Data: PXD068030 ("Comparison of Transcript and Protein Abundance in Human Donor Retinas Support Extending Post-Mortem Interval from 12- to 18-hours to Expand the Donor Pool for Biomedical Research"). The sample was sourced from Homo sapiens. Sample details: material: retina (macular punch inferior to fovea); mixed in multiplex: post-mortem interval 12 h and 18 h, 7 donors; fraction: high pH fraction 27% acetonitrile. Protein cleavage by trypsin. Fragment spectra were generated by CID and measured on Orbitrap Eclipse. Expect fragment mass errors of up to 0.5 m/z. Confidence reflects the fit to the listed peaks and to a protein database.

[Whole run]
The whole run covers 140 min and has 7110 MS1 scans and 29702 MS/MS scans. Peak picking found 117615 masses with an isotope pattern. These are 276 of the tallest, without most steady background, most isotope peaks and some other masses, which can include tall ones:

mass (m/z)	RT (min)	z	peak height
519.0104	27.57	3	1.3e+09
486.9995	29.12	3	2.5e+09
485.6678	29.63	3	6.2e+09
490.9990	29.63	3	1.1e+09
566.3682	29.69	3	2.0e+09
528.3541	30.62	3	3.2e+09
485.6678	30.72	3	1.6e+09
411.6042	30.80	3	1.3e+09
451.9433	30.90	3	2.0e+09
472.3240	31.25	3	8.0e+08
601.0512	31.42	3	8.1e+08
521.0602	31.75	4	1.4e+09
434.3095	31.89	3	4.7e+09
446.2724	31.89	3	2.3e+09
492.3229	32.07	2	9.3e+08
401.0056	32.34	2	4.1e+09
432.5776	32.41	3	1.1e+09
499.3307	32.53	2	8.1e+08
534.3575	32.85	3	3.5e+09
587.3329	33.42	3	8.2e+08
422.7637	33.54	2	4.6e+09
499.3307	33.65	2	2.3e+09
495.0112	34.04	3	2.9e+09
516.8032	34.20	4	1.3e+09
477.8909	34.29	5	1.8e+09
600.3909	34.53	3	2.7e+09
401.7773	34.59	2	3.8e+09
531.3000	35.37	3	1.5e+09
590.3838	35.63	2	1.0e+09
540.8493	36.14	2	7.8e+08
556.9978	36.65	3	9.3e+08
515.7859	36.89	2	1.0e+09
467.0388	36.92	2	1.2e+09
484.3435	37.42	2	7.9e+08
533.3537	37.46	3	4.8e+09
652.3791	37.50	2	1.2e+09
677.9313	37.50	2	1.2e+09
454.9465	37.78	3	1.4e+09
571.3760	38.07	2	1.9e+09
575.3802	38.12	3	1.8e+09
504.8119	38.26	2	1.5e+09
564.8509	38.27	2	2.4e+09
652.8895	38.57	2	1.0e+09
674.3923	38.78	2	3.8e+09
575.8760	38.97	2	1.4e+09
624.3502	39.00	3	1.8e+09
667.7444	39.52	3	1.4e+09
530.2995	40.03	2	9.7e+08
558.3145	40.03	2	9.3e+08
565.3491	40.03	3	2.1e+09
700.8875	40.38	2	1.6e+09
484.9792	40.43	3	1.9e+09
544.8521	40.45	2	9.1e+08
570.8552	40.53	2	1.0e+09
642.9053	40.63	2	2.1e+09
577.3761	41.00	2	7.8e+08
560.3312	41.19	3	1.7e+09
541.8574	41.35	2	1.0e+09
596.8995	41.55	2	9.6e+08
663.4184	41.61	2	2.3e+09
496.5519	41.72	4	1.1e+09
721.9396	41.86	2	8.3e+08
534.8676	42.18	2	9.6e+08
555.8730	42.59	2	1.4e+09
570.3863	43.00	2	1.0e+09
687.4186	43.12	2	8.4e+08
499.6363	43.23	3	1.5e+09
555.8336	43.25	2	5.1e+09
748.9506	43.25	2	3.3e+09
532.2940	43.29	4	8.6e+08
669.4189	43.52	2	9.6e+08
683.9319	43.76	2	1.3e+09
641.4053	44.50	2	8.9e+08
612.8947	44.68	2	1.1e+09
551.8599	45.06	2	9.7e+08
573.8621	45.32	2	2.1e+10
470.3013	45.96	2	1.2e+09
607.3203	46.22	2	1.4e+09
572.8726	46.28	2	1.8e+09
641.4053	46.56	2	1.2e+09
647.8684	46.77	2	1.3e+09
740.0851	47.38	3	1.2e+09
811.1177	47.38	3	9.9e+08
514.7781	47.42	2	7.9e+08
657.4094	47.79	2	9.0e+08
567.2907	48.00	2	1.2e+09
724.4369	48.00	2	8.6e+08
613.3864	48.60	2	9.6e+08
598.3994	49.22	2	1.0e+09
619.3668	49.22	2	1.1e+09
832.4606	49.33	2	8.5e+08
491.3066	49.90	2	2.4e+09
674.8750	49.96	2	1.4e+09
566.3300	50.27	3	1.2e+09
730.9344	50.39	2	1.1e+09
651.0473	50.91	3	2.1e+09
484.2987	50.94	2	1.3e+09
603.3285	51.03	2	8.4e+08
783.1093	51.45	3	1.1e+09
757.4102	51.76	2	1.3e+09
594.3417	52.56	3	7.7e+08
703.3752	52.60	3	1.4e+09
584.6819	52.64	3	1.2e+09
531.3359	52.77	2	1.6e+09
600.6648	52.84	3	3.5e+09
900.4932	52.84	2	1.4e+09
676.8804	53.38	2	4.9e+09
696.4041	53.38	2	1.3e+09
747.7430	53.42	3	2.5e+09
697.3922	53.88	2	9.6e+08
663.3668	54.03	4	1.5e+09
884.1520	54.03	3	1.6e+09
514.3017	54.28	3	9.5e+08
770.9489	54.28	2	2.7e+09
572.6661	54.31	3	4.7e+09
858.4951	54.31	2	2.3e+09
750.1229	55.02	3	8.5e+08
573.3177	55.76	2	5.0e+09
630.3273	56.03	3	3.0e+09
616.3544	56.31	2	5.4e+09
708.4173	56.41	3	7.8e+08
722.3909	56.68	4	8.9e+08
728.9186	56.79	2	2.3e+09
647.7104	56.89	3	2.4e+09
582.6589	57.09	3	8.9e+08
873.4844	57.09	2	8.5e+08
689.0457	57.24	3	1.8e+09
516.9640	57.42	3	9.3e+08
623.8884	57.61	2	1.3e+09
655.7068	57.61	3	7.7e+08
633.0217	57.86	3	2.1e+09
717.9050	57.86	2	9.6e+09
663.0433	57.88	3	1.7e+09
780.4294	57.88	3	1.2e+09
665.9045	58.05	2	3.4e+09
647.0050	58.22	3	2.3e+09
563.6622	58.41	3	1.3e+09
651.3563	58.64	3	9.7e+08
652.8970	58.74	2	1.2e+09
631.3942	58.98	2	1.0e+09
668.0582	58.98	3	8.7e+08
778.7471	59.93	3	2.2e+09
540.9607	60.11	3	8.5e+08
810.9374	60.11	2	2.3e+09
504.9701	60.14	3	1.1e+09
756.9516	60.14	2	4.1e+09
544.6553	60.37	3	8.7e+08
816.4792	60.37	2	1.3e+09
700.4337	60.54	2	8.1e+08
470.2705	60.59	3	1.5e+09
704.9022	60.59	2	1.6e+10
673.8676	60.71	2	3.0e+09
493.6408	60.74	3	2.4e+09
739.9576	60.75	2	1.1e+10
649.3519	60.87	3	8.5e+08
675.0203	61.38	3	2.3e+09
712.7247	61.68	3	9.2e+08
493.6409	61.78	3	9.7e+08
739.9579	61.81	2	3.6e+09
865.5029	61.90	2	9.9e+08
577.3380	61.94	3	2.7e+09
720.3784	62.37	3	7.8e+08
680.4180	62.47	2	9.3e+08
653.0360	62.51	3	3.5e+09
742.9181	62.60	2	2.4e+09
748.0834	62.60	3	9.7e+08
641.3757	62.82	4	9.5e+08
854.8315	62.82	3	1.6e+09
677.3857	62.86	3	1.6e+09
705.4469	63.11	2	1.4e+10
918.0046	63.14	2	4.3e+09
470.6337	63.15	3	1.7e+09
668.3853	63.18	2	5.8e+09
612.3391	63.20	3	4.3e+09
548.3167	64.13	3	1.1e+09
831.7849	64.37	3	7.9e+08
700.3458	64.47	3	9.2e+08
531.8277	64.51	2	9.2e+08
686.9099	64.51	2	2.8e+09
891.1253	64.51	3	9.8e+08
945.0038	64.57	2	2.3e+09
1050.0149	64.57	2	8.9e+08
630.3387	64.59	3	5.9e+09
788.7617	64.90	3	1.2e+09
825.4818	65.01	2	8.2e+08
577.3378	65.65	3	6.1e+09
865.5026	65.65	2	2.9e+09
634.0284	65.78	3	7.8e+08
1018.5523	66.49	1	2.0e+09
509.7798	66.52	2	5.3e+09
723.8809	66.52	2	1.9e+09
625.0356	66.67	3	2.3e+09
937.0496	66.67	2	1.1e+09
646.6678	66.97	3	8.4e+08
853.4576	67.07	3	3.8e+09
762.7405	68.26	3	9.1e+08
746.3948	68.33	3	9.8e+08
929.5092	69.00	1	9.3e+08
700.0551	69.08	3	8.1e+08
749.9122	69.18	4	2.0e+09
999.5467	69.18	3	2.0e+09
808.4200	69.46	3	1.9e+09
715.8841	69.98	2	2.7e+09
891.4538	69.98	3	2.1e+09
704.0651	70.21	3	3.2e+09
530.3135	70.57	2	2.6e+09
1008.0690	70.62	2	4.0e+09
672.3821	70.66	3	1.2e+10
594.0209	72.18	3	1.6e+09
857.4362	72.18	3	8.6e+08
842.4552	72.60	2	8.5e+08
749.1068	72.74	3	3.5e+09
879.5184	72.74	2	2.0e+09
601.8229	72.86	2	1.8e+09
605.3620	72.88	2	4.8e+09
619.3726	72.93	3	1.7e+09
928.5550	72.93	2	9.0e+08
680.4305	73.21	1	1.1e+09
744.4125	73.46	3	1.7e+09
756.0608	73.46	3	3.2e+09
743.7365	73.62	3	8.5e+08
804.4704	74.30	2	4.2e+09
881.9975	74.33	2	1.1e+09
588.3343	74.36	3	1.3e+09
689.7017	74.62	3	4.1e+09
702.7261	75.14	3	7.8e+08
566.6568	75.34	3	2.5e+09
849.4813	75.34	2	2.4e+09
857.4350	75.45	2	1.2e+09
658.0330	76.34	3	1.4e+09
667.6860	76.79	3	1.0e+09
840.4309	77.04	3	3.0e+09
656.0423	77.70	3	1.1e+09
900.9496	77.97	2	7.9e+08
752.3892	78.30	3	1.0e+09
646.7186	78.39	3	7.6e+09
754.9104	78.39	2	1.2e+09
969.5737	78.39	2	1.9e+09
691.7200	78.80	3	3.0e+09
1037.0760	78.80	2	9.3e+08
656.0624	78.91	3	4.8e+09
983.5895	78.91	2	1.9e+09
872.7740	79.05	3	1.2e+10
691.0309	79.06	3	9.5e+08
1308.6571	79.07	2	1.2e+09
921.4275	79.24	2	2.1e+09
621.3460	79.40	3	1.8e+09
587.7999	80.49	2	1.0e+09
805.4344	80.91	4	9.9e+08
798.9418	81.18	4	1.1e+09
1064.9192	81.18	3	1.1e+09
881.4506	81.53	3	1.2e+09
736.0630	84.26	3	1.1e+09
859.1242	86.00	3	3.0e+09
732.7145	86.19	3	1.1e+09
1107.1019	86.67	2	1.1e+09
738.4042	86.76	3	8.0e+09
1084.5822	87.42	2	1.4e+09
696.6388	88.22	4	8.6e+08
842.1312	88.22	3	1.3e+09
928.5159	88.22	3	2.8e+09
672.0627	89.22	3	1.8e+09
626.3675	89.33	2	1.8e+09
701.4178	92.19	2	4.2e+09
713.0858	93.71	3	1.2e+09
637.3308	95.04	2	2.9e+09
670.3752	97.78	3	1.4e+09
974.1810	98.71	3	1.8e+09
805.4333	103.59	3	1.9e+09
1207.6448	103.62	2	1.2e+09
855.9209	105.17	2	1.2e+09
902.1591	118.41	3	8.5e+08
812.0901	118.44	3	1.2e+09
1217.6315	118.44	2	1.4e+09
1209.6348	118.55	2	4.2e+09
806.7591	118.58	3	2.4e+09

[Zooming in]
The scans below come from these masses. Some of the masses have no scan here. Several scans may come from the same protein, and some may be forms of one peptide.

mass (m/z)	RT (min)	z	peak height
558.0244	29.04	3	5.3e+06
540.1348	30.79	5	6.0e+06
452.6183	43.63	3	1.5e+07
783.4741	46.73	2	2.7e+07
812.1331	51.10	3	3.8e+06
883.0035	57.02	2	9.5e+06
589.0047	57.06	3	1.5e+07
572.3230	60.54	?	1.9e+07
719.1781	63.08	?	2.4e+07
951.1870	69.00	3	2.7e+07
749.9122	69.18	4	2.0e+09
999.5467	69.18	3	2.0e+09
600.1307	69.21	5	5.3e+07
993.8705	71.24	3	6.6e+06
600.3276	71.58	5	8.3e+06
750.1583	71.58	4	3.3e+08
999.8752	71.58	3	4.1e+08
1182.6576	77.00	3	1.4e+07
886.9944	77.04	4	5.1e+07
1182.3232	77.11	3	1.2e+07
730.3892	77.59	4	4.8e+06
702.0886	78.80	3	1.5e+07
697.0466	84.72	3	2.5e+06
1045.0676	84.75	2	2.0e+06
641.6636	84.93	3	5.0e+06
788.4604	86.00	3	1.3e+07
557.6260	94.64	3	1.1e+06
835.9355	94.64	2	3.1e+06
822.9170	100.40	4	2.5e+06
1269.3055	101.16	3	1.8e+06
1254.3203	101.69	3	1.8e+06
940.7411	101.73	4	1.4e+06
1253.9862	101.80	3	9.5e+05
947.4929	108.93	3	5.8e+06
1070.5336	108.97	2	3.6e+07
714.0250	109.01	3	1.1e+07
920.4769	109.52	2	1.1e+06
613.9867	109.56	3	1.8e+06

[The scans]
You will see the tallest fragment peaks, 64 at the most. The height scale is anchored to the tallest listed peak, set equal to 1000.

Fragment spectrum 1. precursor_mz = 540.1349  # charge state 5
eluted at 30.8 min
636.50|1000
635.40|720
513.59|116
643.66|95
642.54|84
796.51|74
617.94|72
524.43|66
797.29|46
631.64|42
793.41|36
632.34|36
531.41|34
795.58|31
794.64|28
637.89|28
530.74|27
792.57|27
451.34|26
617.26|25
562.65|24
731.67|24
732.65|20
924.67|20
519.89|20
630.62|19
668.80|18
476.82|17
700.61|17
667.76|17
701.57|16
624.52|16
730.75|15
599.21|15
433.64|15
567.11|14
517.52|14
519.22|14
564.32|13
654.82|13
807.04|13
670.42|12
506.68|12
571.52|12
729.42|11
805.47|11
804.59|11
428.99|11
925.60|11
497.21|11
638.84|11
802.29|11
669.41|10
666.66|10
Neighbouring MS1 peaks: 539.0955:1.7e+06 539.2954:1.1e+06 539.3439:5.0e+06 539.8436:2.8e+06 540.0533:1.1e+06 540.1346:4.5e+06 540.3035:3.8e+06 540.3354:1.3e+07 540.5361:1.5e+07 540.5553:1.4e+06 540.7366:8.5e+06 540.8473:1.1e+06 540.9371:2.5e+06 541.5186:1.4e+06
Rank 1: no peptide assigned

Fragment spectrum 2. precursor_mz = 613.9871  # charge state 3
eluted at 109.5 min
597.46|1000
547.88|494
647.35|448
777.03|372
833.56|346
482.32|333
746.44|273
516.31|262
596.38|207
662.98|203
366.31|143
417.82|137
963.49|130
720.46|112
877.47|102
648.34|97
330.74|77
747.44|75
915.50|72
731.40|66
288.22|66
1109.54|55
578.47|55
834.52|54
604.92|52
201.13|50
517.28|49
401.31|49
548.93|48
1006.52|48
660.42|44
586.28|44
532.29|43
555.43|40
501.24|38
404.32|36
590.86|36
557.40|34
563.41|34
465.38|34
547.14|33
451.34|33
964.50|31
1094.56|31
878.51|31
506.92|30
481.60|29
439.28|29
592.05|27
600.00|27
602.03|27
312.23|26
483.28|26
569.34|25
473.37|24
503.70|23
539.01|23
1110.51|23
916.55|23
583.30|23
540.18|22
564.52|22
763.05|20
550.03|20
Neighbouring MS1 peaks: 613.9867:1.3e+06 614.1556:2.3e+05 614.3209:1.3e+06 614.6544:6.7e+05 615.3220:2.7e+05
Rank 1: (tmtpro)-VQQACEMVMDILR
How sure: 99%
From: Far upstream element-binding protein 2 (KHSRP, Q92945)
Ion assignments:
y(3)^2: 201.13
y(2): 288.22
b(4)^2: 366.31
y(3): 401.31
b(1): 404.32
b(5)^2: 417.82
y(7)^2: 439.28
b(6)^2: 482.32
y(8)^2: 503.70
y(4): 516.31
y(4) M+1: 517.28
b(2): 532.29
b(7)^2: 547.88
y(9)^2: 555.43
y(10)^2: 590.86
b(8)^2: 597.46
y(5): 647.35
y(5) M+1: 648.34
b(3): 660.42
b(9)^2: 662.98
b(10)^2: 720.46
b(4): 731.40
y(6): 746.44
y(6) M+1: 747.44
b(11)^2: 777.03
b(12)^2: 833.56
y(7): 877.47
y(7) M+1: 878.51
b(6): 963.49
b(6) M+1: 964.50
y(8): 1006.52
b(7): 1094.56
y(9): 1109.54
y(9) M+1: 1110.51

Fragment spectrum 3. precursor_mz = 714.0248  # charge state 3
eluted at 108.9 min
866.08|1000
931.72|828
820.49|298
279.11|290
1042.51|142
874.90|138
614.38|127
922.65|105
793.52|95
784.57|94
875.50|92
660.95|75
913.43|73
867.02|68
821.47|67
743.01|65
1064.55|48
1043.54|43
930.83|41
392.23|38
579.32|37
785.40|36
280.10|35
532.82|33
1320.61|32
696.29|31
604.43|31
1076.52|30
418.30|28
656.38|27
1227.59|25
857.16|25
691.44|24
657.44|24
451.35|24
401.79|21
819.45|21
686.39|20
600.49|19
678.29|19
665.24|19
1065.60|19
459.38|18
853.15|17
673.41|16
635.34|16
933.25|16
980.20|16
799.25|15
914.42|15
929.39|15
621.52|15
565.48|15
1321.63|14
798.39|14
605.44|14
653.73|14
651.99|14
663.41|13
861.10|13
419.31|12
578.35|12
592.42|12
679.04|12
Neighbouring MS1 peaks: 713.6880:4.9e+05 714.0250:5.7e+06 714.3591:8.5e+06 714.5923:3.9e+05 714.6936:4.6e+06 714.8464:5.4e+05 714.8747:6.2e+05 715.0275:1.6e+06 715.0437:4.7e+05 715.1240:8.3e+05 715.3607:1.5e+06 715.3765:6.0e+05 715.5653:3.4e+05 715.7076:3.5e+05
Rank 1: (tmtpro)-IWSEPFYQETYLPY
How sure: 99%
From: DNA-dependent protein kinase catalytic subunit (PRKDC, P78527)
Ion assignments:
y(2): 279.11
y(3): 392.23
b(1): 418.30
b(2): 604.43
b(2) M+1: 605.44
b(7)^2: 614.38
y(5): 656.38
b(3): 691.44
b(9)^2: 743.01
b(10)-H2O^2: 784.57
b(10)^2: 793.52
b(4): 820.49
b(4) M+1: 821.47
b(11)-H2O^2: 866.08
b(11)^2: 874.90
y(7): 913.43
y(7) M+1: 914.42
b(12)-H2O^2: 922.65
b(12)^2: 931.72
b(6): 1064.55
b(6) M+1: 1065.60
y(8): 1076.52
b(7): 1227.59
y(10): 1320.61
y(10) M+1: 1321.63

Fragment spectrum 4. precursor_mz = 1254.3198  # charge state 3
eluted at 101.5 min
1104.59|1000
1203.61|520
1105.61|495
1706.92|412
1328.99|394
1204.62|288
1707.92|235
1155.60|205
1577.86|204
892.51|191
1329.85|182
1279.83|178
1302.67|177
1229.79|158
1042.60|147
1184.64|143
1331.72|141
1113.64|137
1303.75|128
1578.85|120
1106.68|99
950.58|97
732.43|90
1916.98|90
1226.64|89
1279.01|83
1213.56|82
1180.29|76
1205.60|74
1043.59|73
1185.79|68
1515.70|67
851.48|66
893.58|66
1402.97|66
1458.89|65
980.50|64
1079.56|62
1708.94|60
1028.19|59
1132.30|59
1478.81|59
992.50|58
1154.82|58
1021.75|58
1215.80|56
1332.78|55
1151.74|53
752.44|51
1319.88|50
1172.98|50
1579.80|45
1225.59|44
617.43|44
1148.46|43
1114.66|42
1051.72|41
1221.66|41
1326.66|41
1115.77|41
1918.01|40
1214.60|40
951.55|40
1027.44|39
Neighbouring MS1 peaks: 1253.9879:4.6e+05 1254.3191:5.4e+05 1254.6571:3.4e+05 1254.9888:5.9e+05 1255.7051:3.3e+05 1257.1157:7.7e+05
Rank 1: (tmtpro)-ALQDPNVAAFM(ox)VEPIQGEAGVVVPDPGYLMGVR as its M+1 isotope
How sure: 90%
From: Ornithine aminotransferase, mitochondrial (OAT, P04181)
Ion assignments:
b(3): 617.43
b(4): 732.43
y(8): 892.51
y(8) M+1: 893.58
y(20)^2: 1027.44
b(7): 1042.60
b(7) M+1: 1043.59
b(17)^2: 1051.72
y(10): 1104.59
y(10) M+1: 1105.61
b(8): 1113.64
b(8) M+1: 1114.66
b(19)^2: 1151.74
b(20)^2: 1180.29
b(9): 1184.64
b(9) M+1: 1185.79
y(11): 1203.61
y(11) M+1: 1204.62
b(21)^2: 1229.79
b(22)^2: 1279.01
y(12): 1302.67
b(23)-H2O^2: 1319.88
b(23)^2: 1328.99
b(10): 1331.72
b(10) M+1: 1332.78
y(14): 1458.89
b(11): 1478.81
b(12): 1577.86
b(12) M+1: 1578.85
b(13): 1706.92
b(13) M+1: 1707.92
b(15): 1916.98
b(15) M+1: 1918.01

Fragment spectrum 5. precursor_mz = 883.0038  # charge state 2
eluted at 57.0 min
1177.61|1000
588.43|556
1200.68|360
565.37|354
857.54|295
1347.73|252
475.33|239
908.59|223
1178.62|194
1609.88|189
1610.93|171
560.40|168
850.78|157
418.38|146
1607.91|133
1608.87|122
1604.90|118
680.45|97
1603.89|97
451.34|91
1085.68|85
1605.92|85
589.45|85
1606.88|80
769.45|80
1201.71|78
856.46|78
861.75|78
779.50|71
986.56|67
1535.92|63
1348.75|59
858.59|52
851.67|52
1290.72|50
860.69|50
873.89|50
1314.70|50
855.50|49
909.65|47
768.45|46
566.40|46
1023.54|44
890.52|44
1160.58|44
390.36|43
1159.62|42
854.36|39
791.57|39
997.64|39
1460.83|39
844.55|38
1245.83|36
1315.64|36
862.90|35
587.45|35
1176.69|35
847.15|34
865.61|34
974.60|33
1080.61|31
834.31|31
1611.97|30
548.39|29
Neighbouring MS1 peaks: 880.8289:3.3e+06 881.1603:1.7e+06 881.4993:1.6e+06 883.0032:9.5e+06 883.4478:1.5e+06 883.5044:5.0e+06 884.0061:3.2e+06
Rank 1: (tmtpro)-LGLPGDEVDNK(tmtpro)
How sure: 99%
From: DNA-dependent protein kinase catalytic subunit (PRKDC, P78527)
Ion assignments:
a(1): 390.36
b(1): 418.38
y(1): 451.34
b(2): 475.33
y(2)-NH3: 548.39
a(3): 560.40
y(2): 565.37
y(2) M+1: 566.40
b(3): 588.43
y(3): 680.45
y(4): 779.50
b(6): 857.54
b(6) M+1: 858.59
y(5)-H2O: 890.52
y(5): 908.59
y(5) M+1: 909.65
b(7): 986.56
y(6): 1023.54
y(7): 1080.61
b(8): 1085.68
y(8)-H2O: 1159.62
y(8)-NH3: 1160.58
y(8): 1177.61
y(8) M+1: 1178.62
b(9): 1200.68
b(9) M+1: 1201.71
y(9): 1290.72
b(10): 1314.70
b(10) M+1: 1315.64
y(10): 1347.73
y(10) M+1: 1348.75

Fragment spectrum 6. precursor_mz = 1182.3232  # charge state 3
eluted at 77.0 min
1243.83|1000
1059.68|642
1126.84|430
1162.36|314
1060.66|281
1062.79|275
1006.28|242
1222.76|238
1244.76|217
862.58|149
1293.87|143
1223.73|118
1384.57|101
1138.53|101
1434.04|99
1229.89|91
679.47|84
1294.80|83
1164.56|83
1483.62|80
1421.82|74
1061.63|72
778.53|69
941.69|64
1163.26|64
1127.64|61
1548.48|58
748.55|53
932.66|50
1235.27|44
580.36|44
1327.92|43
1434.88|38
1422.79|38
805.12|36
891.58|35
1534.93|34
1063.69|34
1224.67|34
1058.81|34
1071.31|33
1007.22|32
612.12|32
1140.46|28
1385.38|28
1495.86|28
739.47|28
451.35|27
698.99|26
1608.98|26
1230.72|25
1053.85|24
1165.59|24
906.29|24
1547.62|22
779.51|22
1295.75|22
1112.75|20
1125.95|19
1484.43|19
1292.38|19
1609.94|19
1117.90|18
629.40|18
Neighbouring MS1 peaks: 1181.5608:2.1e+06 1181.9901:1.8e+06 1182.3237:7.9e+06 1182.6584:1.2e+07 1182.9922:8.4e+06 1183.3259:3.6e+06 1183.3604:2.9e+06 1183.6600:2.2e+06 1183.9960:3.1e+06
Rank 1: (tmtpro)-K(tmtpro)EEENASVIDSAELQAYPALVVEK(tmtpro)
How sure: 99%
From: DNA-dependent protein kinase catalytic subunit (PRKDC, P78527)
Ion assignments:
y(1): 451.35
y(2): 580.36
y(3): 679.47
b(7)^2: 698.99
b(8)^2: 748.55
y(4): 778.53
y(4) M+1: 779.51
b(9)^2: 805.12
b(10)^2: 862.58
y(5): 891.58
b(12)-H2O^2: 932.66
b(12)^2: 941.69
b(13)^2: 1006.28
y(7): 1059.68
y(7) M+1: 1060.66
b(14)^2: 1062.79
b(15)^2: 1126.84
b(16)^2: 1162.36
y(8): 1222.76
y(8) M+1: 1223.73
b(17)^2: 1243.83
y(9): 1293.87
y(9) M+1: 1294.80
b(19)^2: 1327.92
b(20)^2: 1384.57
y(10): 1421.82
y(10) M+1: 1422.79
b(21)^2: 1434.04
b(22)^2: 1483.62
b(8): 1495.86
y(11): 1534.93
b(9): 1608.98
b(9) M+1: 1609.94

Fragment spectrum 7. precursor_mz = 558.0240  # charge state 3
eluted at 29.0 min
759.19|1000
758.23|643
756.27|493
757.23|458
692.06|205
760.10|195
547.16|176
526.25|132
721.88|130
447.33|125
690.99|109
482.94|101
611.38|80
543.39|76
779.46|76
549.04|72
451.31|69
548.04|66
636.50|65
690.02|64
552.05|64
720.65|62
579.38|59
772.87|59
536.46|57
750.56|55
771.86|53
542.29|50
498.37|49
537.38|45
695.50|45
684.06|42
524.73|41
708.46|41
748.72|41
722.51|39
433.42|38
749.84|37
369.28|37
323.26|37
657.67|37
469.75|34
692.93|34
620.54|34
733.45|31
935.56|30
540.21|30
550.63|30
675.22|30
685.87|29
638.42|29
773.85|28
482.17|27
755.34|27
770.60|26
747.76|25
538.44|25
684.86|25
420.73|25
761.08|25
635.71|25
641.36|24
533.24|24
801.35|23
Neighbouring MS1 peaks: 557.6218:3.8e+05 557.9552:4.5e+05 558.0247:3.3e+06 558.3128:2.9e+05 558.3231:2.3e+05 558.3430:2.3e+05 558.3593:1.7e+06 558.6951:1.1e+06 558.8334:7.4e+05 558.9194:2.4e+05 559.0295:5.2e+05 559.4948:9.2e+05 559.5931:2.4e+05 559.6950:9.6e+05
Rank 1: (tmtpro)-K(tmtpro)GVAEQK(tmtpro)
How sure: 90%
From: DNA-dependent protein kinase catalytic subunit (PRKDC, P78527)
Ion assignments:
b(3)^2: 447.33
y(1): 451.31
b(4)^2: 482.94
b(5)^2: 547.16
y(2): 579.38
y(3): 708.46
y(4): 779.46
y(6): 935.56

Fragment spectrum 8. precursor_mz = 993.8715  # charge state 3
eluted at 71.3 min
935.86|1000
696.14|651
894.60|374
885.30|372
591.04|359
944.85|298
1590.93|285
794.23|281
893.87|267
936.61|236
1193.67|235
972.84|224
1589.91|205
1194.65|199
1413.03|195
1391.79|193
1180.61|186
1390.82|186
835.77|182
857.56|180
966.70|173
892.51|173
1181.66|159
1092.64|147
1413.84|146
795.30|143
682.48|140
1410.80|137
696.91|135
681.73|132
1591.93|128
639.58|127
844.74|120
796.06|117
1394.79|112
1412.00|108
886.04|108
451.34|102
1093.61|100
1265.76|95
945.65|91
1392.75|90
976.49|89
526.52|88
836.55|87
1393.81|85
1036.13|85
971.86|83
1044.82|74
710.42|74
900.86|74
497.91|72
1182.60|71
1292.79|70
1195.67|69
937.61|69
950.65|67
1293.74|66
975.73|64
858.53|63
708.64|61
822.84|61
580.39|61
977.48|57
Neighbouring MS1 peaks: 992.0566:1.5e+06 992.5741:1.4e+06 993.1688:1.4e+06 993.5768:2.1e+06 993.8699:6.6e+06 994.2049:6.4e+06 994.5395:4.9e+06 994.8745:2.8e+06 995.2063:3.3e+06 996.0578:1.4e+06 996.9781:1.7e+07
Rank 1: (tmtpro)-EIYFHGEPIPVTVTVTN(-nh3)NTEK(tmtpro)
How sure: 35%
Other candidates: (tmtpro)-EIYFHGEPIPVTVTVTNN(-nh3)TEK(tmtpro) (35%)
The site of the modification is ambiguous.
From: S-arrestin (SAG, P10523), if the peptide is right
Ion assignments for the leading candidate:
y(1): 451.34
b(6)^2: 526.52
y(2): 580.39
b(7)^2: 591.04
b(8)^2: 639.58
a(3): 682.48
b(9)^2: 696.14
y(17)^3: 708.64
b(3): 710.42
b(11)^2: 794.23
b(12)^2: 844.74
b(4): 857.56
b(4) M+1: 858.53
b(13)-H2O^2: 885.30
y(5): 892.51
y(14)^2: 900.86
b(14)-H2O^2: 935.86
b(14)^2: 944.85
y(6)-NH3 or b(5)-H2O: 976.49
b(16)^2: 1044.82
y(7): 1092.64
y(7) M+1: 1093.61
b(7): 1180.61
b(7) M+1: 1181.66
y(8): 1193.67
y(8) M+1: 1194.65
y(9): 1292.79
y(9) M+1: 1293.74
b(9): 1390.82
b(9) M+1: 1391.79
y(12): 1589.91

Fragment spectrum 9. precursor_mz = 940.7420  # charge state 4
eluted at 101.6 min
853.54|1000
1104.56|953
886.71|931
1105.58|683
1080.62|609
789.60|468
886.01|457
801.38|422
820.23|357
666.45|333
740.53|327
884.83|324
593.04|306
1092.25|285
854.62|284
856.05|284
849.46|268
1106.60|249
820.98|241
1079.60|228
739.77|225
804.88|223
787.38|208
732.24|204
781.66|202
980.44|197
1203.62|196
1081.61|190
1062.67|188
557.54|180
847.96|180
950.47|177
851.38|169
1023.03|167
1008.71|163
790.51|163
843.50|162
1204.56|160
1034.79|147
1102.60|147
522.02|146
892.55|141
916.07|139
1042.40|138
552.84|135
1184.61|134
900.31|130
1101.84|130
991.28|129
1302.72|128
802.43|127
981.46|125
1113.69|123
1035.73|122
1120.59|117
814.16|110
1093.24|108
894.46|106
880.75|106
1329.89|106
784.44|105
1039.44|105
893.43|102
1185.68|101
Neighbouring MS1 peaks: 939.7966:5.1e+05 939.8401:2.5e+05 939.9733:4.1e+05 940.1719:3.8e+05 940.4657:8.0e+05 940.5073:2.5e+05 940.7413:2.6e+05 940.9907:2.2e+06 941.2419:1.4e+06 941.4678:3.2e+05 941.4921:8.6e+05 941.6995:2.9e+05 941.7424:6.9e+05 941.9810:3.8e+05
Rank 1: (tmtpro)-ALQDPNVAAFM(ox)VEPIQGEAGVVVPDPGYLMGVR
How sure: 90%
From: Ornithine aminotransferase, mitochondrial (OAT, P04181)
Ion assignments:
b(9)^2: 593.04
b(4): 732.24
b(12)^2: 789.60
y(8): 892.55
y(8) M+1: 893.43
b(16)^2: 1023.03
y(21)^2: 1092.25
y(10): 1104.56
y(10) M+1: 1105.58
b(8): 1113.69
b(9): 1184.61
b(9) M+1: 1185.68
y(11): 1203.62
y(11) M+1: 1204.56
y(12): 1302.72

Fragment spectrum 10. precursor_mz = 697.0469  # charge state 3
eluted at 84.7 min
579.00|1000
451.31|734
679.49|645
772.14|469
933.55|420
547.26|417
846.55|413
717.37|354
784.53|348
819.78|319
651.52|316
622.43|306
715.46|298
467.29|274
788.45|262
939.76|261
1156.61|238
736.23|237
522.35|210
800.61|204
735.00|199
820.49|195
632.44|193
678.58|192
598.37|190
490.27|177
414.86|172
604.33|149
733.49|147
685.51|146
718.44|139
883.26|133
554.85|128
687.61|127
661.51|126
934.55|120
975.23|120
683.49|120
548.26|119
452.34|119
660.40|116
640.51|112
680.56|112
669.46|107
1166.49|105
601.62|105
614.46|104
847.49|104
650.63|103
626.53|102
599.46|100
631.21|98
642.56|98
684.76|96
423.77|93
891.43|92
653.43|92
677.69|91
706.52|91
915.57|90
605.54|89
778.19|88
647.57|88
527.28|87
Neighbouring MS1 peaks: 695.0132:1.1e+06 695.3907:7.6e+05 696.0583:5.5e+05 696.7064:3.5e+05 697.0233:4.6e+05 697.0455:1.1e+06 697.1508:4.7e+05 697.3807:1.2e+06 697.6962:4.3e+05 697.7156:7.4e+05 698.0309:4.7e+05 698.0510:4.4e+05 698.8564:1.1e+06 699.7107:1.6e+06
Rank 1: (tmtpro)-LDVTLSPGDVAGIGWER
How sure: 99%
From: Probable E3 ubiquitin-protein ligase HECTD4 (HECTD4, Q9Y4D8)
Ion assignments:
y(3): 490.27
y(4): 547.26
y(4) M+1: 548.26
y(11)^2: 579.00
b(3)-H2O: 614.46
y(12)^2: 622.43
b(3): 632.44
b(10)^2: 651.52
y(5): 660.40
b(12)-H2O^2: 706.52
b(4)-H2O or b(12)^2: 715.46
y(6): 717.37
y(6) M+1: 718.44
b(4): 733.49
b(13)^2: 772.14
y(7): 788.45
b(14)^2: 800.61
b(5): 846.55
b(5) M+1: 847.49
b(6)-H2O: 915.57
b(6): 933.55
b(6) M+1: 934.55
y(11): 1156.61

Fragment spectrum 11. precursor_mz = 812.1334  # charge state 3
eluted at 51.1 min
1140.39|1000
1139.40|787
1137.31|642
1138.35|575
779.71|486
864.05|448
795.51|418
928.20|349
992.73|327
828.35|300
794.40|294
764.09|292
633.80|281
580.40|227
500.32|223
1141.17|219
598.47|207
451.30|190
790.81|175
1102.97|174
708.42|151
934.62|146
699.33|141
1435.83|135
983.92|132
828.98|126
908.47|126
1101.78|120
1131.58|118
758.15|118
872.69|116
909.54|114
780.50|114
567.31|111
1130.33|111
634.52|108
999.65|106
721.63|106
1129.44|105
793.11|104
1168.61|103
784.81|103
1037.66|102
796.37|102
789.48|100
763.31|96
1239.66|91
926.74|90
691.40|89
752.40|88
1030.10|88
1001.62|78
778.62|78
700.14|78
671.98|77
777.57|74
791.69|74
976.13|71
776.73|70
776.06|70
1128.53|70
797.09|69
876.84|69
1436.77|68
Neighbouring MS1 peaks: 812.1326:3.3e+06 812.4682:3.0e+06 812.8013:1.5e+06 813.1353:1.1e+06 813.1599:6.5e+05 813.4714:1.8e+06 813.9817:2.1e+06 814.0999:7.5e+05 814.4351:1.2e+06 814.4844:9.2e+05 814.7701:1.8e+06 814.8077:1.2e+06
Rank 1: (tmtpro)-YVK(tmtpro)PVAMEEAQEK(tmtpro)
How sure: 99%
From: S-arrestin (SAG, P10523)
Ion assignments:
y(1): 451.30
b(3)^2: 500.32
b(2): 567.31
y(2): 580.40
b(5)^2: 598.47
b(6)^2: 633.80
b(7)^2: 699.33
y(3): 708.42
b(8)^2: 764.09
y(4): 779.71
b(9)^2: 828.35
b(10)^2: 864.05
y(5): 908.47
b(11)^2: 928.20
y(11)^2: 934.62
b(12)^2: 992.73
b(3): 999.65
y(6): 1037.66
y(7): 1168.61
y(8): 1239.66
y(10): 1435.83
y(10) M+1: 1436.77

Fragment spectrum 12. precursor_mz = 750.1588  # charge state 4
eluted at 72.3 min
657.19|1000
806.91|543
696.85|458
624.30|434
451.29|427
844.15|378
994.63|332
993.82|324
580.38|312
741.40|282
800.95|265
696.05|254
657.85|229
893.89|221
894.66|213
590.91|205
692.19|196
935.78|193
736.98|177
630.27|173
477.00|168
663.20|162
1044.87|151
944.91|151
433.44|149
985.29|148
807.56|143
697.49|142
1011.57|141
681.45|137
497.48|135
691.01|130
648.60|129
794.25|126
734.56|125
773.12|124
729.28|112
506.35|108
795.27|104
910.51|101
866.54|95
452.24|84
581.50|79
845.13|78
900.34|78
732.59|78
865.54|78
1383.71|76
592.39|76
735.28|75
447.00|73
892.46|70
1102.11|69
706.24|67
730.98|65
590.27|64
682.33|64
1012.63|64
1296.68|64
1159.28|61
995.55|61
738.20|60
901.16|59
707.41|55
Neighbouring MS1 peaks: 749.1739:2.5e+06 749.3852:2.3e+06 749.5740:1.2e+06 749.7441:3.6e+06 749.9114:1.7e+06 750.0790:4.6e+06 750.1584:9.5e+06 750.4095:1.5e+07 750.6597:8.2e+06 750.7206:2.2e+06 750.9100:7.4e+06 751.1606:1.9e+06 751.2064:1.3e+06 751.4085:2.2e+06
Rank 1: (tmtpro)-EIYFHGEPIPVTVTVTN(deam)NTEK(tmtpro)
How sure: 90%
Other candidates: (tmtpro)-EIYFHGEPIPVTVTVTNN(deam)TEK(tmtpro) (5%)
The site of the modification is ambiguous.
From: S-arrestin (SAG, P10523)
Ion assignments for the leading candidate:
y(1): 451.29
y(1) M+1: 452.24
y(6)^2: 506.35
y(2): 580.38
y(2) M+1: 581.50
b(7)^2: 590.91
y(3): 681.45
b(9)^2: 696.05
y(10)-H2O^2: 697.49
b(11)^2: 794.25
b(12)^2: 844.15
y(5)-H2O: 892.46
b(13)^2: 893.89
y(5): 910.51
b(14)-H2O^2: 935.78
b(14)^2: 944.91
b(15)-H2O^2: 985.29
b(15)^2 or y(16)-H2O^2: 993.82
b(5): 994.63
b(5) M+1: 995.55
y(6): 1011.57
y(6) M+1: 1012.63
b(16)^2: 1044.87
b(17)^2: 1102.11
b(18)^2: 1159.28

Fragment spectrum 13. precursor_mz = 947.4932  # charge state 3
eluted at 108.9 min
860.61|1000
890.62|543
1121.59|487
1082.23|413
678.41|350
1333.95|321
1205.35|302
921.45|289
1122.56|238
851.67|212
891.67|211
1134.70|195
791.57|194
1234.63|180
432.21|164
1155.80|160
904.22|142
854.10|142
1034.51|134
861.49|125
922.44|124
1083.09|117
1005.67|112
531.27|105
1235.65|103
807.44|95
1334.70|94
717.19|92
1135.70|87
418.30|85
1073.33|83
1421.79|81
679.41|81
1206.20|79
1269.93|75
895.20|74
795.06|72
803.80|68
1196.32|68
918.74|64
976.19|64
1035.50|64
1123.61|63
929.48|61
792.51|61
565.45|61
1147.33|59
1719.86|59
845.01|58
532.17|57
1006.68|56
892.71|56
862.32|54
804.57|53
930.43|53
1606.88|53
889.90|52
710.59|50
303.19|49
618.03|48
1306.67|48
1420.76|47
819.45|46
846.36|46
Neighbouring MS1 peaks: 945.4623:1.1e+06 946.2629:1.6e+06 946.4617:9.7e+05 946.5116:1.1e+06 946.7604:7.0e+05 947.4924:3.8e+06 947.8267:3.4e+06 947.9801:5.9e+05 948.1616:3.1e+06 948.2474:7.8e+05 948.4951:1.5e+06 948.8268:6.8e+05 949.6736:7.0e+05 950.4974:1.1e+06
Rank 1: (tmtpro)-IFLLVDEN(deam)GDGQLSLNEFVEGAR
How sure: 85%
From: Guanylyl cyclase-activating protein 2 (GUCA1B, Q9UMX6)
Ion assignments:
y(3): 303.19
b(1): 418.30
y(4): 432.21
y(5): 531.27
b(2): 565.45
y(11)^2: 618.03
y(6): 678.41
y(6) M+1: 679.41
y(13)^2: 710.59
b(4): 791.57
b(4) M+1: 792.51
b(12)-H2O^2: 795.06
y(7): 807.44
y(16)-H2O^2: 845.01
b(13)-H2O^2: 851.67
y(16)^2: 854.10
b(13)^2: 860.61
b(5): 890.62
b(5) M+1: 891.67
b(14)-H2O^2: 895.20
b(14)^2: 904.22
y(8): 921.45
y(8) M+1: 922.44
y(18)^2: 976.19
b(6): 1005.67
b(6) M+1: 1006.68
y(9): 1034.51
y(9) M+1: 1035.50
b(17)^2 or y(20)^2: 1082.23
y(10): 1121.59
y(10) M+1: 1122.56
b(7): 1134.70
b(7) M+1: 1135.70
b(18)^2: 1155.80
b(19)-H2O^2: 1196.32
b(19)^2: 1205.35
y(11): 1234.63
y(11) M+1: 1235.65
b(20)^2: 1269.93
b(9): 1306.67
b(22)^2: 1333.95
b(10): 1421.79
b(12): 1606.88
b(13): 1719.86

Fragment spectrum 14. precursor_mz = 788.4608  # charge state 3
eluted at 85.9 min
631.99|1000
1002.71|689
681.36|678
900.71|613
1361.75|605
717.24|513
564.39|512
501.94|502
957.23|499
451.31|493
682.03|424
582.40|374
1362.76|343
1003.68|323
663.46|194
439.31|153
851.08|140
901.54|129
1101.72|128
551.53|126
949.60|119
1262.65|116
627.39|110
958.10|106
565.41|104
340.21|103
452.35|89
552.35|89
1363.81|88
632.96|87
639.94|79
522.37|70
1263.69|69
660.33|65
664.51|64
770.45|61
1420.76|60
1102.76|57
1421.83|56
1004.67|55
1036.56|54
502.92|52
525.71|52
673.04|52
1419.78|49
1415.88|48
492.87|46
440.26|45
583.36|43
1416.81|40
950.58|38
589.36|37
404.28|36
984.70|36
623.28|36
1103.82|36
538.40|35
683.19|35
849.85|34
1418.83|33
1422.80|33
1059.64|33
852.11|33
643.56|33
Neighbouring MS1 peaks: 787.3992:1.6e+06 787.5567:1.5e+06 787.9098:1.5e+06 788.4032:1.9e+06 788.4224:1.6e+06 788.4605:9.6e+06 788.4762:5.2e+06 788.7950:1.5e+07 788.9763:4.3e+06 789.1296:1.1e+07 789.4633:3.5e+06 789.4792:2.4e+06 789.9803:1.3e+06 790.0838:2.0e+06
Rank 1: (tmtpro)-NTDSDVNLVVPLEVIK(tmtpro)
How sure: 90%
From: Cap-specific mRNA (nucleoside-2'-O-)-methyltransferase 1 (CMTR1, Q8N1G2)
Ion assignments:
y(1): 451.31
y(1) M+1: 452.35
y(6)^2: 501.94
y(7)^2: 551.53
y(2): 564.39
y(2) M+1: 565.41
b(8)^2: 582.40
b(9)^2: 631.99
y(3): 663.46
y(3) M+1: 664.51
b(10)^2: 681.36
b(13)^2: 851.08
b(14)^2: 900.71
b(15)^2: 957.23
y(6)-H2O: 984.70
y(6): 1002.71
y(6) M+1: 1003.68
y(7): 1101.72
y(7) M+1: 1102.76
b(9): 1262.65
b(9) M+1: 1263.69
b(10): 1361.75
b(10) M+1: 1362.76

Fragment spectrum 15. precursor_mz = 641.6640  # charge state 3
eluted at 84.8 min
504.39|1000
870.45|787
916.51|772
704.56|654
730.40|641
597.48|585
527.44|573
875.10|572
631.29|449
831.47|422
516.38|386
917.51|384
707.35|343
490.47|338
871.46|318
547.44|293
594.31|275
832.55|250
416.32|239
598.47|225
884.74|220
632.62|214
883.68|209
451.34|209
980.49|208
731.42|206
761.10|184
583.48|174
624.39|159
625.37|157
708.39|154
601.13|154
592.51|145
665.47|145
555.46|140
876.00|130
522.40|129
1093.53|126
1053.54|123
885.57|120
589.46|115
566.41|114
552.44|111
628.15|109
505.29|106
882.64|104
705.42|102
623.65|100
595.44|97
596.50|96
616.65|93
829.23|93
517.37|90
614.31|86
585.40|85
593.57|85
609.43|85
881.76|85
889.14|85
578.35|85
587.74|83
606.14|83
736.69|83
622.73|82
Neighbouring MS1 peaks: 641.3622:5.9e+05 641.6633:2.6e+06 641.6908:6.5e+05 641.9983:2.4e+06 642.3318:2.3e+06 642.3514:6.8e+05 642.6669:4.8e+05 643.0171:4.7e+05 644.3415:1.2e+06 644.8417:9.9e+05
Rank 1: (tmtpro)-C(cam)ELYHWVDLLDR
How sure: 99%
From: E3 ubiquitin-protein ligase HUWE1 (HUWE1, Q7Z6Z7)
Ion assignments:
b(5)^2: 504.39
y(4): 516.38
y(4) M+1: 517.37
y(8)^2: 527.44
b(2): 594.31
b(2) M+1: 595.44
b(6)^2: 597.48
y(5)-NH3: 614.31
y(5): 631.29
y(10)^2: 665.47
b(8)^2: 704.56
b(3): 707.35
b(3) M+1: 708.39
y(6): 730.40
y(6) M+1: 731.42
b(9)^2: 761.10
b(4): 870.45
b(4) M+1: 871.46
b(11)^2: 875.10
y(7): 916.51
y(7) M+1: 917.51
y(8): 1053.54

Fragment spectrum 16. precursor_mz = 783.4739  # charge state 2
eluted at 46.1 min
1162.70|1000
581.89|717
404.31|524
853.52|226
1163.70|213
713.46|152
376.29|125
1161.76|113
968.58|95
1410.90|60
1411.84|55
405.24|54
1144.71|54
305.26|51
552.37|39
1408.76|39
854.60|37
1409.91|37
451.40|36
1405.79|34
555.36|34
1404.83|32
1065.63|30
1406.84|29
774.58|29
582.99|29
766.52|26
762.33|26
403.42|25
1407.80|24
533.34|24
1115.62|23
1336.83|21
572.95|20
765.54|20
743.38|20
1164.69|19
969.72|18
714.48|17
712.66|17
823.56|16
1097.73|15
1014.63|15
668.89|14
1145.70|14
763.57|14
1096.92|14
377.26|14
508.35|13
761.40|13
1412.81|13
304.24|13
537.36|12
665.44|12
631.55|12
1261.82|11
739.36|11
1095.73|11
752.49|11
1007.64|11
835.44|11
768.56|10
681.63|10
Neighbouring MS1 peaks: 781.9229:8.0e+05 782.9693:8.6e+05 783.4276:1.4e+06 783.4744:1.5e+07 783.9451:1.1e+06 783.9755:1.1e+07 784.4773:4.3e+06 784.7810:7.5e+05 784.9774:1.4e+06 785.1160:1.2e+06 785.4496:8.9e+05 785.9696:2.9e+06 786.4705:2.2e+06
Rank 1: (tmtpro)-VPPN(deam)STLTK(tmtpro)
How sure: 99%
From: S-arrestin (SAG, P10523)
Ion assignments:
a(1): 376.29
b(1): 404.31
b(1) M+1: 405.24
y(1): 451.40
y(7)^2: 533.34
y(2): 552.37
y(8)-H2O^2: 572.95
y(8)^2: 581.89
y(3): 665.44
b(4): 713.46
b(4) M+1: 714.48
y(4): 766.52
precursor-H2O^2: 774.58
y(5): 853.52
y(5) M+1: 854.60
y(6): 968.58
y(6) M+1: 969.72
b(7): 1014.63
y(7): 1065.63
b(8): 1115.62
y(8)-H2O: 1144.71
y(8): 1162.70
y(8) M+1: 1163.70

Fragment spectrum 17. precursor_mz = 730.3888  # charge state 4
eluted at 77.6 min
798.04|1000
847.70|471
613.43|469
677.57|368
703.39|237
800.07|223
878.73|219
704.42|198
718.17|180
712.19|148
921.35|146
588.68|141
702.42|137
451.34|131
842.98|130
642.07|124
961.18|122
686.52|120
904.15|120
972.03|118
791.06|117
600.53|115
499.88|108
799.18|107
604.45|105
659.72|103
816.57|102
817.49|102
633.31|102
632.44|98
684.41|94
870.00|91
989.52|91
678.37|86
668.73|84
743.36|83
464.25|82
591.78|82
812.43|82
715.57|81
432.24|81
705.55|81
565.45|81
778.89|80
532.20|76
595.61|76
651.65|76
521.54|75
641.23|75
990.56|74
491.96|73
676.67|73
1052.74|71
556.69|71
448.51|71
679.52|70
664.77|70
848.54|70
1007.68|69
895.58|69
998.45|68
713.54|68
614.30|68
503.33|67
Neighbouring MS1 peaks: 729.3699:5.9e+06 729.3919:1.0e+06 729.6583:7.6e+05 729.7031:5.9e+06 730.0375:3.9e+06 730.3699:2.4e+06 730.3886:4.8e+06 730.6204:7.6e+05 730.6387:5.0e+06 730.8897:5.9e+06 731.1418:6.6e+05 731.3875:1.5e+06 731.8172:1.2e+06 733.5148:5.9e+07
Rank 1: (tmtpro)-ESYQDANLVFEEFARHNLK(tmtpro)
How sure: 99%
From: S-arrestin (SAG, P10523)
Ion assignments:
y(1): 451.34
b(2)-H2O: 503.33
y(7)^2: 595.61
b(8)^2: 613.43
b(3): 684.41
y(10)^2: 798.04
b(4): 812.43
y(11)^2: 847.70
y(12)^2: 904.15
y(13)^2: 961.18
b(6): 998.45
b(15)^2: 1052.74

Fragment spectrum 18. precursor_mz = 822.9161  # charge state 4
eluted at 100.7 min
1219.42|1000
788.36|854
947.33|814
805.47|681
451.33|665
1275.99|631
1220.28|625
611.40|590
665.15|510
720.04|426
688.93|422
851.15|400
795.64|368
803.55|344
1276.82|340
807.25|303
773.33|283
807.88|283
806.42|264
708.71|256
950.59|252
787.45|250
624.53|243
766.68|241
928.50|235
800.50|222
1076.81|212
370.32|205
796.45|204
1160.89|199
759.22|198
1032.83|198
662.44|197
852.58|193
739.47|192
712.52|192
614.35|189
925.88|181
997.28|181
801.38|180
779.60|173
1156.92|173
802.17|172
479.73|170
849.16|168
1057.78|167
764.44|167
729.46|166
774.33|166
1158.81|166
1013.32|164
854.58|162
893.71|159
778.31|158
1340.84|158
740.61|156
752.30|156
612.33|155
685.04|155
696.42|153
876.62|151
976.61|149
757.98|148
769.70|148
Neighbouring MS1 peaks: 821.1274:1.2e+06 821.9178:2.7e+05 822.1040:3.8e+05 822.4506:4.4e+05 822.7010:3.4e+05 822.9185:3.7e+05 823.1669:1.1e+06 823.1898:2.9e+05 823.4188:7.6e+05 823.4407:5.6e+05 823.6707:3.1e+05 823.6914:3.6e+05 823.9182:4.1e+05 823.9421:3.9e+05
Rank 1: (tmtpro)-MIIEDETEFC(cam)GEELLHSVLQC(cam)K(tmtpro)
How sure: 90%
From: Cap-specific mRNA (nucleoside-2'-O-)-methyltransferase 1 (CMTR1, Q8N1G2)
Ion assignments:
y(3)^2: 370.32
y(1): 451.33
y(2): 611.40
y(2) M+1: 612.33
b(3): 662.44
y(3): 739.47
y(16)^3: 752.30
y(4): 852.58
y(19)^3: 876.62
b(15)^2: 1057.78
b(18)^2: 1219.42
b(19)^2: 1275.99

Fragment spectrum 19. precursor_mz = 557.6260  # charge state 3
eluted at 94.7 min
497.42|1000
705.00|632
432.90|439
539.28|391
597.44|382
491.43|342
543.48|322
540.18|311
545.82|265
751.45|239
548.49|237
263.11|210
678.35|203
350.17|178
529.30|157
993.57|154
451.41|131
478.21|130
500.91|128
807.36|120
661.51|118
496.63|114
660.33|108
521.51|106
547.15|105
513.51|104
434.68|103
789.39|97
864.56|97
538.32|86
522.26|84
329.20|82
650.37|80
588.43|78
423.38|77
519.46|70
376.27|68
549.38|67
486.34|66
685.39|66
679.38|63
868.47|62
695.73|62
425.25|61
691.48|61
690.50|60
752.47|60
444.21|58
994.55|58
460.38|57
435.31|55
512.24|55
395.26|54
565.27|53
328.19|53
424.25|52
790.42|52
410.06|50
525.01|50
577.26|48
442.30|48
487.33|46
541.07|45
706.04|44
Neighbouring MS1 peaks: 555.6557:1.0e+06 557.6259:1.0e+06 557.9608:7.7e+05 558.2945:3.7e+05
Rank 1: (tmtpro)-FLDALELSQSPM(ox)
How sure: 95%
Other candidates: (tmtpro)-FLDALELSQSP(ox)M (5%)
The site of the modification is ambiguous.
From: DNA-dependent protein kinase catalytic subunit (PRKDC, P78527)
Ion assignments for the leading candidate:
y(2): 263.11
y(3): 350.17
b(5)^2: 432.90
y(4): 478.21
b(6)^2: 497.42
y(5)-H2O: 547.15
y(5): 565.27
b(8)^2: 597.44
y(6)-H2O: 660.33
b(9)^2: 661.51
y(6): 678.35
y(6) M+1: 679.38
b(10)^2: 705.00
b(4): 751.45
b(4) M+1: 752.47
y(7)-H2O: 789.39
y(7)-H2O M+1: 790.42
y(7): 807.36
b(5): 864.56
b(6): 993.57
b(6) M+1: 994.55

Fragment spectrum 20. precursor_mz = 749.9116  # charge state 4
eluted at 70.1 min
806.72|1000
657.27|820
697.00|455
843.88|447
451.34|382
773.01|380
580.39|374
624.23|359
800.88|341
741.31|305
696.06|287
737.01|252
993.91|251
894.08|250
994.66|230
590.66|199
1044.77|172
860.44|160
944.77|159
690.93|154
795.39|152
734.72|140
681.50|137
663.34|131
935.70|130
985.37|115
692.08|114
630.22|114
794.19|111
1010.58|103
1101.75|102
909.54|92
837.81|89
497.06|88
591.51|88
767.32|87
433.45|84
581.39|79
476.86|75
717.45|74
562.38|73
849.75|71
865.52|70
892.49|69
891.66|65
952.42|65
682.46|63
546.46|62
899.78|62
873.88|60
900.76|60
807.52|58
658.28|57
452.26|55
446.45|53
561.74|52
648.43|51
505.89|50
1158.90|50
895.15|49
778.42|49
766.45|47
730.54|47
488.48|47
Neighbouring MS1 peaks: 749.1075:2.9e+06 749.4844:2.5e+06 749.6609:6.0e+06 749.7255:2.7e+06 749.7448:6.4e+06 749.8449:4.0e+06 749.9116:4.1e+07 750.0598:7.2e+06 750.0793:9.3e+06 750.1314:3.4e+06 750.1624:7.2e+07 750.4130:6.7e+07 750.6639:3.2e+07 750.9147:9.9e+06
Relative to scan 12, this peptide measures about 0.99 Da lighter. Shared peaks include that scan's b(14)^2, b(16)^2, b(17)^2, b(18)^2, y(1), y(2), y(3) and y(6)^2.
Rank 1: (tmtpro)-EIYFHGEPIPVTVTVTNNTEK(tmtpro)
How sure: 99%
From: S-arrestin (SAG, P10523)
Ion assignments:
y(1): 451.34
y(1) M+1: 452.26
y(6)^2: 505.89
y(2)-H2O: 562.38
y(2): 580.39
y(2) M+1: 581.39
y(3)-H2O: 663.34
y(3): 681.50
b(9)^2: 696.06
y(4)-NH3: 778.42
b(11)^2: 794.19
y(4): 795.39
y(13)^2: 860.44
y(5)-NH3: 892.49
b(13)^2: 894.08
y(5): 909.54
b(14)-H2O^2: 935.70
b(14)^2: 944.77
y(6): 1010.58
b(16)^2: 1044.77
b(17)^2: 1101.75
b(18)^2: 1158.90

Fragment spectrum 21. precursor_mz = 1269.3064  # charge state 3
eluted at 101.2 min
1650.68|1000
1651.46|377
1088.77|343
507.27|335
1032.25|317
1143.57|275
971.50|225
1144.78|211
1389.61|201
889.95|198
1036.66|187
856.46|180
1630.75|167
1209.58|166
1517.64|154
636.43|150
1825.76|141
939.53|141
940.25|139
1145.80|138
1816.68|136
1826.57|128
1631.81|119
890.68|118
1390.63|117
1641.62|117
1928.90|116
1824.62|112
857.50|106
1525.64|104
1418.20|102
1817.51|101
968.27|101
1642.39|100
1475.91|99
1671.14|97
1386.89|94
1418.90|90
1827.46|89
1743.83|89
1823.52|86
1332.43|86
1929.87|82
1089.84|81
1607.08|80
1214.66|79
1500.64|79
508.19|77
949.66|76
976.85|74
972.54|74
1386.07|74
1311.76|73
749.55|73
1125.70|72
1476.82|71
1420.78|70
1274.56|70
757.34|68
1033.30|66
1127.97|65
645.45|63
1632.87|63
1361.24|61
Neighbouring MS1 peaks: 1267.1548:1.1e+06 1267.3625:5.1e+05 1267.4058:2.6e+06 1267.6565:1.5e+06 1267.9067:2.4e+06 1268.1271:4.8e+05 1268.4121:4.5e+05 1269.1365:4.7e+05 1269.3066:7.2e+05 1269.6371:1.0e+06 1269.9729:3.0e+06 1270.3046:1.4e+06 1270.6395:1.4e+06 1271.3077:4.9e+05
Rank 1: (tmtpro)-SDPK(tmtpro)PGVMTQEVGQLLQDMGDDVYQQYR
How sure: 99%
From: E3 ubiquitin-protein ligase HUWE1 (HUWE1, Q7Z6Z7)
Ion assignments:
b(2): 507.27
b(2) M+1: 508.19
b(7)^2: 645.45
y(5): 757.34
y(6): 856.46
y(6) M+1: 857.50
b(11)^2: 889.95
b(12)^2: 939.53
b(13)^2: 968.27
y(7): 971.50
y(7) M+1: 972.54
b(14)^2: 1032.25
b(4): 1036.66
b(15)^2: 1088.77
y(9): 1143.57
b(17)^2: 1209.58
y(10): 1274.56
b(19)^2: 1332.43
y(24)^2: 1386.07
y(11): 1389.61
y(11) M+1: 1390.63
b(21)^2: 1418.20
b(8): 1420.78
b(22)^2: 1475.91
y(12)-NH3: 1500.64
y(12): 1517.64
b(23)^2: 1525.64
b(24)^2: 1607.08
y(13): 1630.75
y(13) M+1: 1631.81
y(26)^2: 1650.68
b(25)^2: 1671.14
y(14): 1743.83
b(27)^2: 1816.68
y(16): 1928.90
y(16) M+1: 1929.87

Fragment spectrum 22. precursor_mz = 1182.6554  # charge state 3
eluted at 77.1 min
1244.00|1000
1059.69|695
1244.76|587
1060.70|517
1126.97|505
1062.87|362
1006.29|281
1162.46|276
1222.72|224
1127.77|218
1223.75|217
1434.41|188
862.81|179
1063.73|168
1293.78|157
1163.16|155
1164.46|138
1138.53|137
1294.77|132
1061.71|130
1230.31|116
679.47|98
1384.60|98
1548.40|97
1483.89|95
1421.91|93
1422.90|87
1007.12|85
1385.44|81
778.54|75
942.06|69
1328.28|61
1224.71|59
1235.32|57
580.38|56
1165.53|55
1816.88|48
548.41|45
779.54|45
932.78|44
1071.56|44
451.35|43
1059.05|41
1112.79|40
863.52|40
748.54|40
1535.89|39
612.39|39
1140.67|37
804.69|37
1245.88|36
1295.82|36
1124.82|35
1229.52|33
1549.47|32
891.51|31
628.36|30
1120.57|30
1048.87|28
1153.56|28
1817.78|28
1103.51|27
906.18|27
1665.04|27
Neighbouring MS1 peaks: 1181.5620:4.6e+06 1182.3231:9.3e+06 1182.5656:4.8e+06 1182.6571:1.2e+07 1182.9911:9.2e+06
Rank 1: (tmtpro)-K(tmtpro)EEENASVIDSAELQ(deam)AYPALVVEK(tmtpro)
How sure: 50%
Other candidates: (tmtpro)-K(tmtpro)EEEN(deam)ASVIDSAELQAYPALVVEK(tmtpro) (30%)
The site of the modification is ambiguous.
From: DNA-dependent protein kinase catalytic subunit (PRKDC, P78527), if the peptide is right
Ion assignments for the leading candidate:
y(1): 451.35
y(2): 580.38
y(3): 679.47
b(8)^2: 748.54
y(4): 778.54
y(4) M+1: 779.54
b(10)^2: 862.81
y(5): 891.51
b(11)^2: 906.18
b(13)^2: 1006.29
y(7): 1059.69
y(7) M+1: 1060.70
b(14)^2: 1062.87
b(4): 1124.82
b(15)^2: 1126.97
b(16)^2: 1162.46
y(8): 1222.72
y(8) M+1: 1223.75
b(17)-H2O^2: 1235.32
b(17)^2: 1244.00
y(9): 1293.78
y(9) M+1: 1294.77
b(19)^2: 1328.28
b(20)^2: 1384.60
b(21)^2: 1434.41
b(22)^2: 1483.89
y(11): 1535.89
b(23)^2: 1548.40
y(12): 1665.04

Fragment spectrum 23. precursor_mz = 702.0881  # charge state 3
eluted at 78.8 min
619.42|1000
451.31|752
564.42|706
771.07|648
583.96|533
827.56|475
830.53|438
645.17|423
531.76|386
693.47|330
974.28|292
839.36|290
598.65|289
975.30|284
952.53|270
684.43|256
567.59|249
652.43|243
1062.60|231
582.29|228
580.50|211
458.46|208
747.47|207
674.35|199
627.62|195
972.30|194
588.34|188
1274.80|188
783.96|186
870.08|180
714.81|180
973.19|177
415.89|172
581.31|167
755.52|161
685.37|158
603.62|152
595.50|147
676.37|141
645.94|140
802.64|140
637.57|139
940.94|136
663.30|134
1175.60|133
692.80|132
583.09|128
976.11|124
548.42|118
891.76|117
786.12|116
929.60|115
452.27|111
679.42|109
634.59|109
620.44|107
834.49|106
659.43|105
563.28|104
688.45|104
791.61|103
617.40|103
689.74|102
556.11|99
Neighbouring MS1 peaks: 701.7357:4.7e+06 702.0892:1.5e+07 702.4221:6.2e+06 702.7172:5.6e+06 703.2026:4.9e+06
Rank 1: (tmtpro)-DTLLSVEIVHELK(tmtpro)
How sure: 99%
From: Cap-specific mRNA (nucleoside-2'-O-)-methyltransferase 1 (CMTR1, Q8N1G2)
Ion assignments:
y(4)^2: 415.89
y(1): 451.31
y(1) M+1: 452.27
b(6)-H2O^2: 458.46
b(7)^2: 531.76
y(2): 564.42
b(8)^2: 588.34
y(9)^2: 679.42
y(3): 693.47
b(4): 747.47
b(11)^2: 771.07
b(12)^2: 827.56
y(4): 830.53
b(5): 834.49
y(5): 929.60
b(7): 1062.60
b(8): 1175.60
b(9): 1274.80

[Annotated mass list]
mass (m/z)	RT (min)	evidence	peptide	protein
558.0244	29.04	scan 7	(tmtpro)-K(tmtpro)GVAEQK(tmtpro)	PRKDC
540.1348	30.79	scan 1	not assigned	-
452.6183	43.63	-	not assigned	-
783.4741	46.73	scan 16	(tmtpro)-VPPN(deam)STLTK(tmtpro)	SAG
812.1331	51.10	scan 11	(tmtpro)-YVK(tmtpro)PVAMEEAQEK(tmtpro)	SAG
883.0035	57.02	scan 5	(tmtpro)-LGLPGDEVDNK(tmtpro)	PRKDC
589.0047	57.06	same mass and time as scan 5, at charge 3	(tmtpro)-LGLPGDEVDNK(tmtpro)	PRKDC
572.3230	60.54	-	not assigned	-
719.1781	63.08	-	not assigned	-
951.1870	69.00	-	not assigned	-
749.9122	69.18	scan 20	(tmtpro)-EIYFHGEPIPVTVTVTNNTEK(tmtpro)	SAG
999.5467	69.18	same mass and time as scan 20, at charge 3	(tmtpro)-EIYFHGEPIPVTVTVTNNTEK(tmtpro)	SAG
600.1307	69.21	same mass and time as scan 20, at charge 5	(tmtpro)-EIYFHGEPIPVTVTVTNNTEK(tmtpro)	SAG
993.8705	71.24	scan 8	(tmtpro)-EIYFHGEPIPVTVTVTN(-nh3)NTEK(tmtpro) (only a guess)	SAG, if the peptide is right
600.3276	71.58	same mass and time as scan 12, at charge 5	(tmtpro)-EIYFHGEPIPVTVTVTN(deam)NTEK(tmtpro) (site uncertain)	SAG
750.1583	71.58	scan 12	(tmtpro)-EIYFHGEPIPVTVTVTN(deam)NTEK(tmtpro) (site uncertain)	SAG
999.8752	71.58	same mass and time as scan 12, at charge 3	(tmtpro)-EIYFHGEPIPVTVTVTN(deam)NTEK(tmtpro) (site uncertain)	SAG
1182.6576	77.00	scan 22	(tmtpro)-K(tmtpro)EEENASVIDSAELQ(deam)AYPALVVEK(tmtpro) (only a guess)	PRKDC, if the peptide is right
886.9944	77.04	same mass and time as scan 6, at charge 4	(tmtpro)-K(tmtpro)EEENASVIDSAELQAYPALVVEK(tmtpro)	PRKDC
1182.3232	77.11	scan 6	(tmtpro)-K(tmtpro)EEENASVIDSAELQAYPALVVEK(tmtpro)	PRKDC
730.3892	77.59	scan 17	(tmtpro)-ESYQDANLVFEEFARHNLK(tmtpro)	SAG
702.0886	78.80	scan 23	(tmtpro)-DTLLSVEIVHELK(tmtpro)	CMTR1
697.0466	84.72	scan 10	(tmtpro)-LDVTLSPGDVAGIGWER	HECTD4
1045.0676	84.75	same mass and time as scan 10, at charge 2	(tmtpro)-LDVTLSPGDVAGIGWER	HECTD4
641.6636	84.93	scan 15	(tmtpro)-C(cam)ELYHWVDLLDR	HUWE1
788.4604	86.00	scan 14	(tmtpro)-NTDSDVNLVVPLEVIK(tmtpro)	CMTR1
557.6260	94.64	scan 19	(tmtpro)-FLDALELSQSPM(ox) (site uncertain)	PRKDC
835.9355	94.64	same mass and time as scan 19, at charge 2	(tmtpro)-FLDALELSQSPM(ox) (site uncertain)	PRKDC
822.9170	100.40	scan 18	(tmtpro)-MIIEDETEFC(cam)GEELLHSVLQC(cam)K(tmtpro)	CMTR1
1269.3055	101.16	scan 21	(tmtpro)-SDPK(tmtpro)PGVMTQEVGQLLQDMGDDVYQQYR	HUWE1
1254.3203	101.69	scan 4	(tmtpro)-ALQDPNVAAFM(ox)VEPIQGEAGVVVPDPGYLMGVR as its M+1 isotope	OAT
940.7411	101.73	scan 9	(tmtpro)-ALQDPNVAAFM(ox)VEPIQGEAGVVVPDPGYLMGVR	OAT
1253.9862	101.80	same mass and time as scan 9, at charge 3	(tmtpro)-ALQDPNVAAFM(ox)VEPIQGEAGVVVPDPGYLMGVR	OAT
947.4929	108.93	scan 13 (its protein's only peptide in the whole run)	(tmtpro)-IFLLVDEN(deam)GDGQLSLNEFVEGAR	GUCA1B (rests on one peptide)
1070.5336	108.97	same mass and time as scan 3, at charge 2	(tmtpro)-IWSEPFYQETYLPY	PRKDC
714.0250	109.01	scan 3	(tmtpro)-IWSEPFYQETYLPY	PRKDC
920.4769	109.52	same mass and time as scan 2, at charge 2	(tmtpro)-VQQACEMVMDILR	KHSRP
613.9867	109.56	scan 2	(tmtpro)-VQQACEMVMDILR	KHSRP

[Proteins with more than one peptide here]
- Scans 3, 5, 6, 7 and 19: 5 peptides of DNA-dependent protein kinase catalytic subunit (PRKDC, P78527). These scans cover residues 1746-1757, 2705-2715, 2746-2752, 3030-3043 and 3426-3449 of its 4128 residues. Scan 22 may belong here too.
- Scans 11, 12, 16, 17 and 20: 4 peptides of S-arrestin (SAG, P10523). These scans cover residues 216-236, 259-280 and 370-388 of its 405 residues. Scan 8 may belong here too.
- Scans 14, 18 and 23: 3 peptides of Cap-specific mRNA (nucleoside-2'-O-)-methyltransferase 1 (CMTR1, Q8N1G2). These scans cover residues 182-203, 472-487 and 634-646 of its 835 residues.
- Scans 15 and 21: 2 peptides of E3 ubiquitin-protein ligase HUWE1 (HUWE1, Q7Z6Z7). These scans cover residues 49-60 and 1965-1992 of its 4374 residues.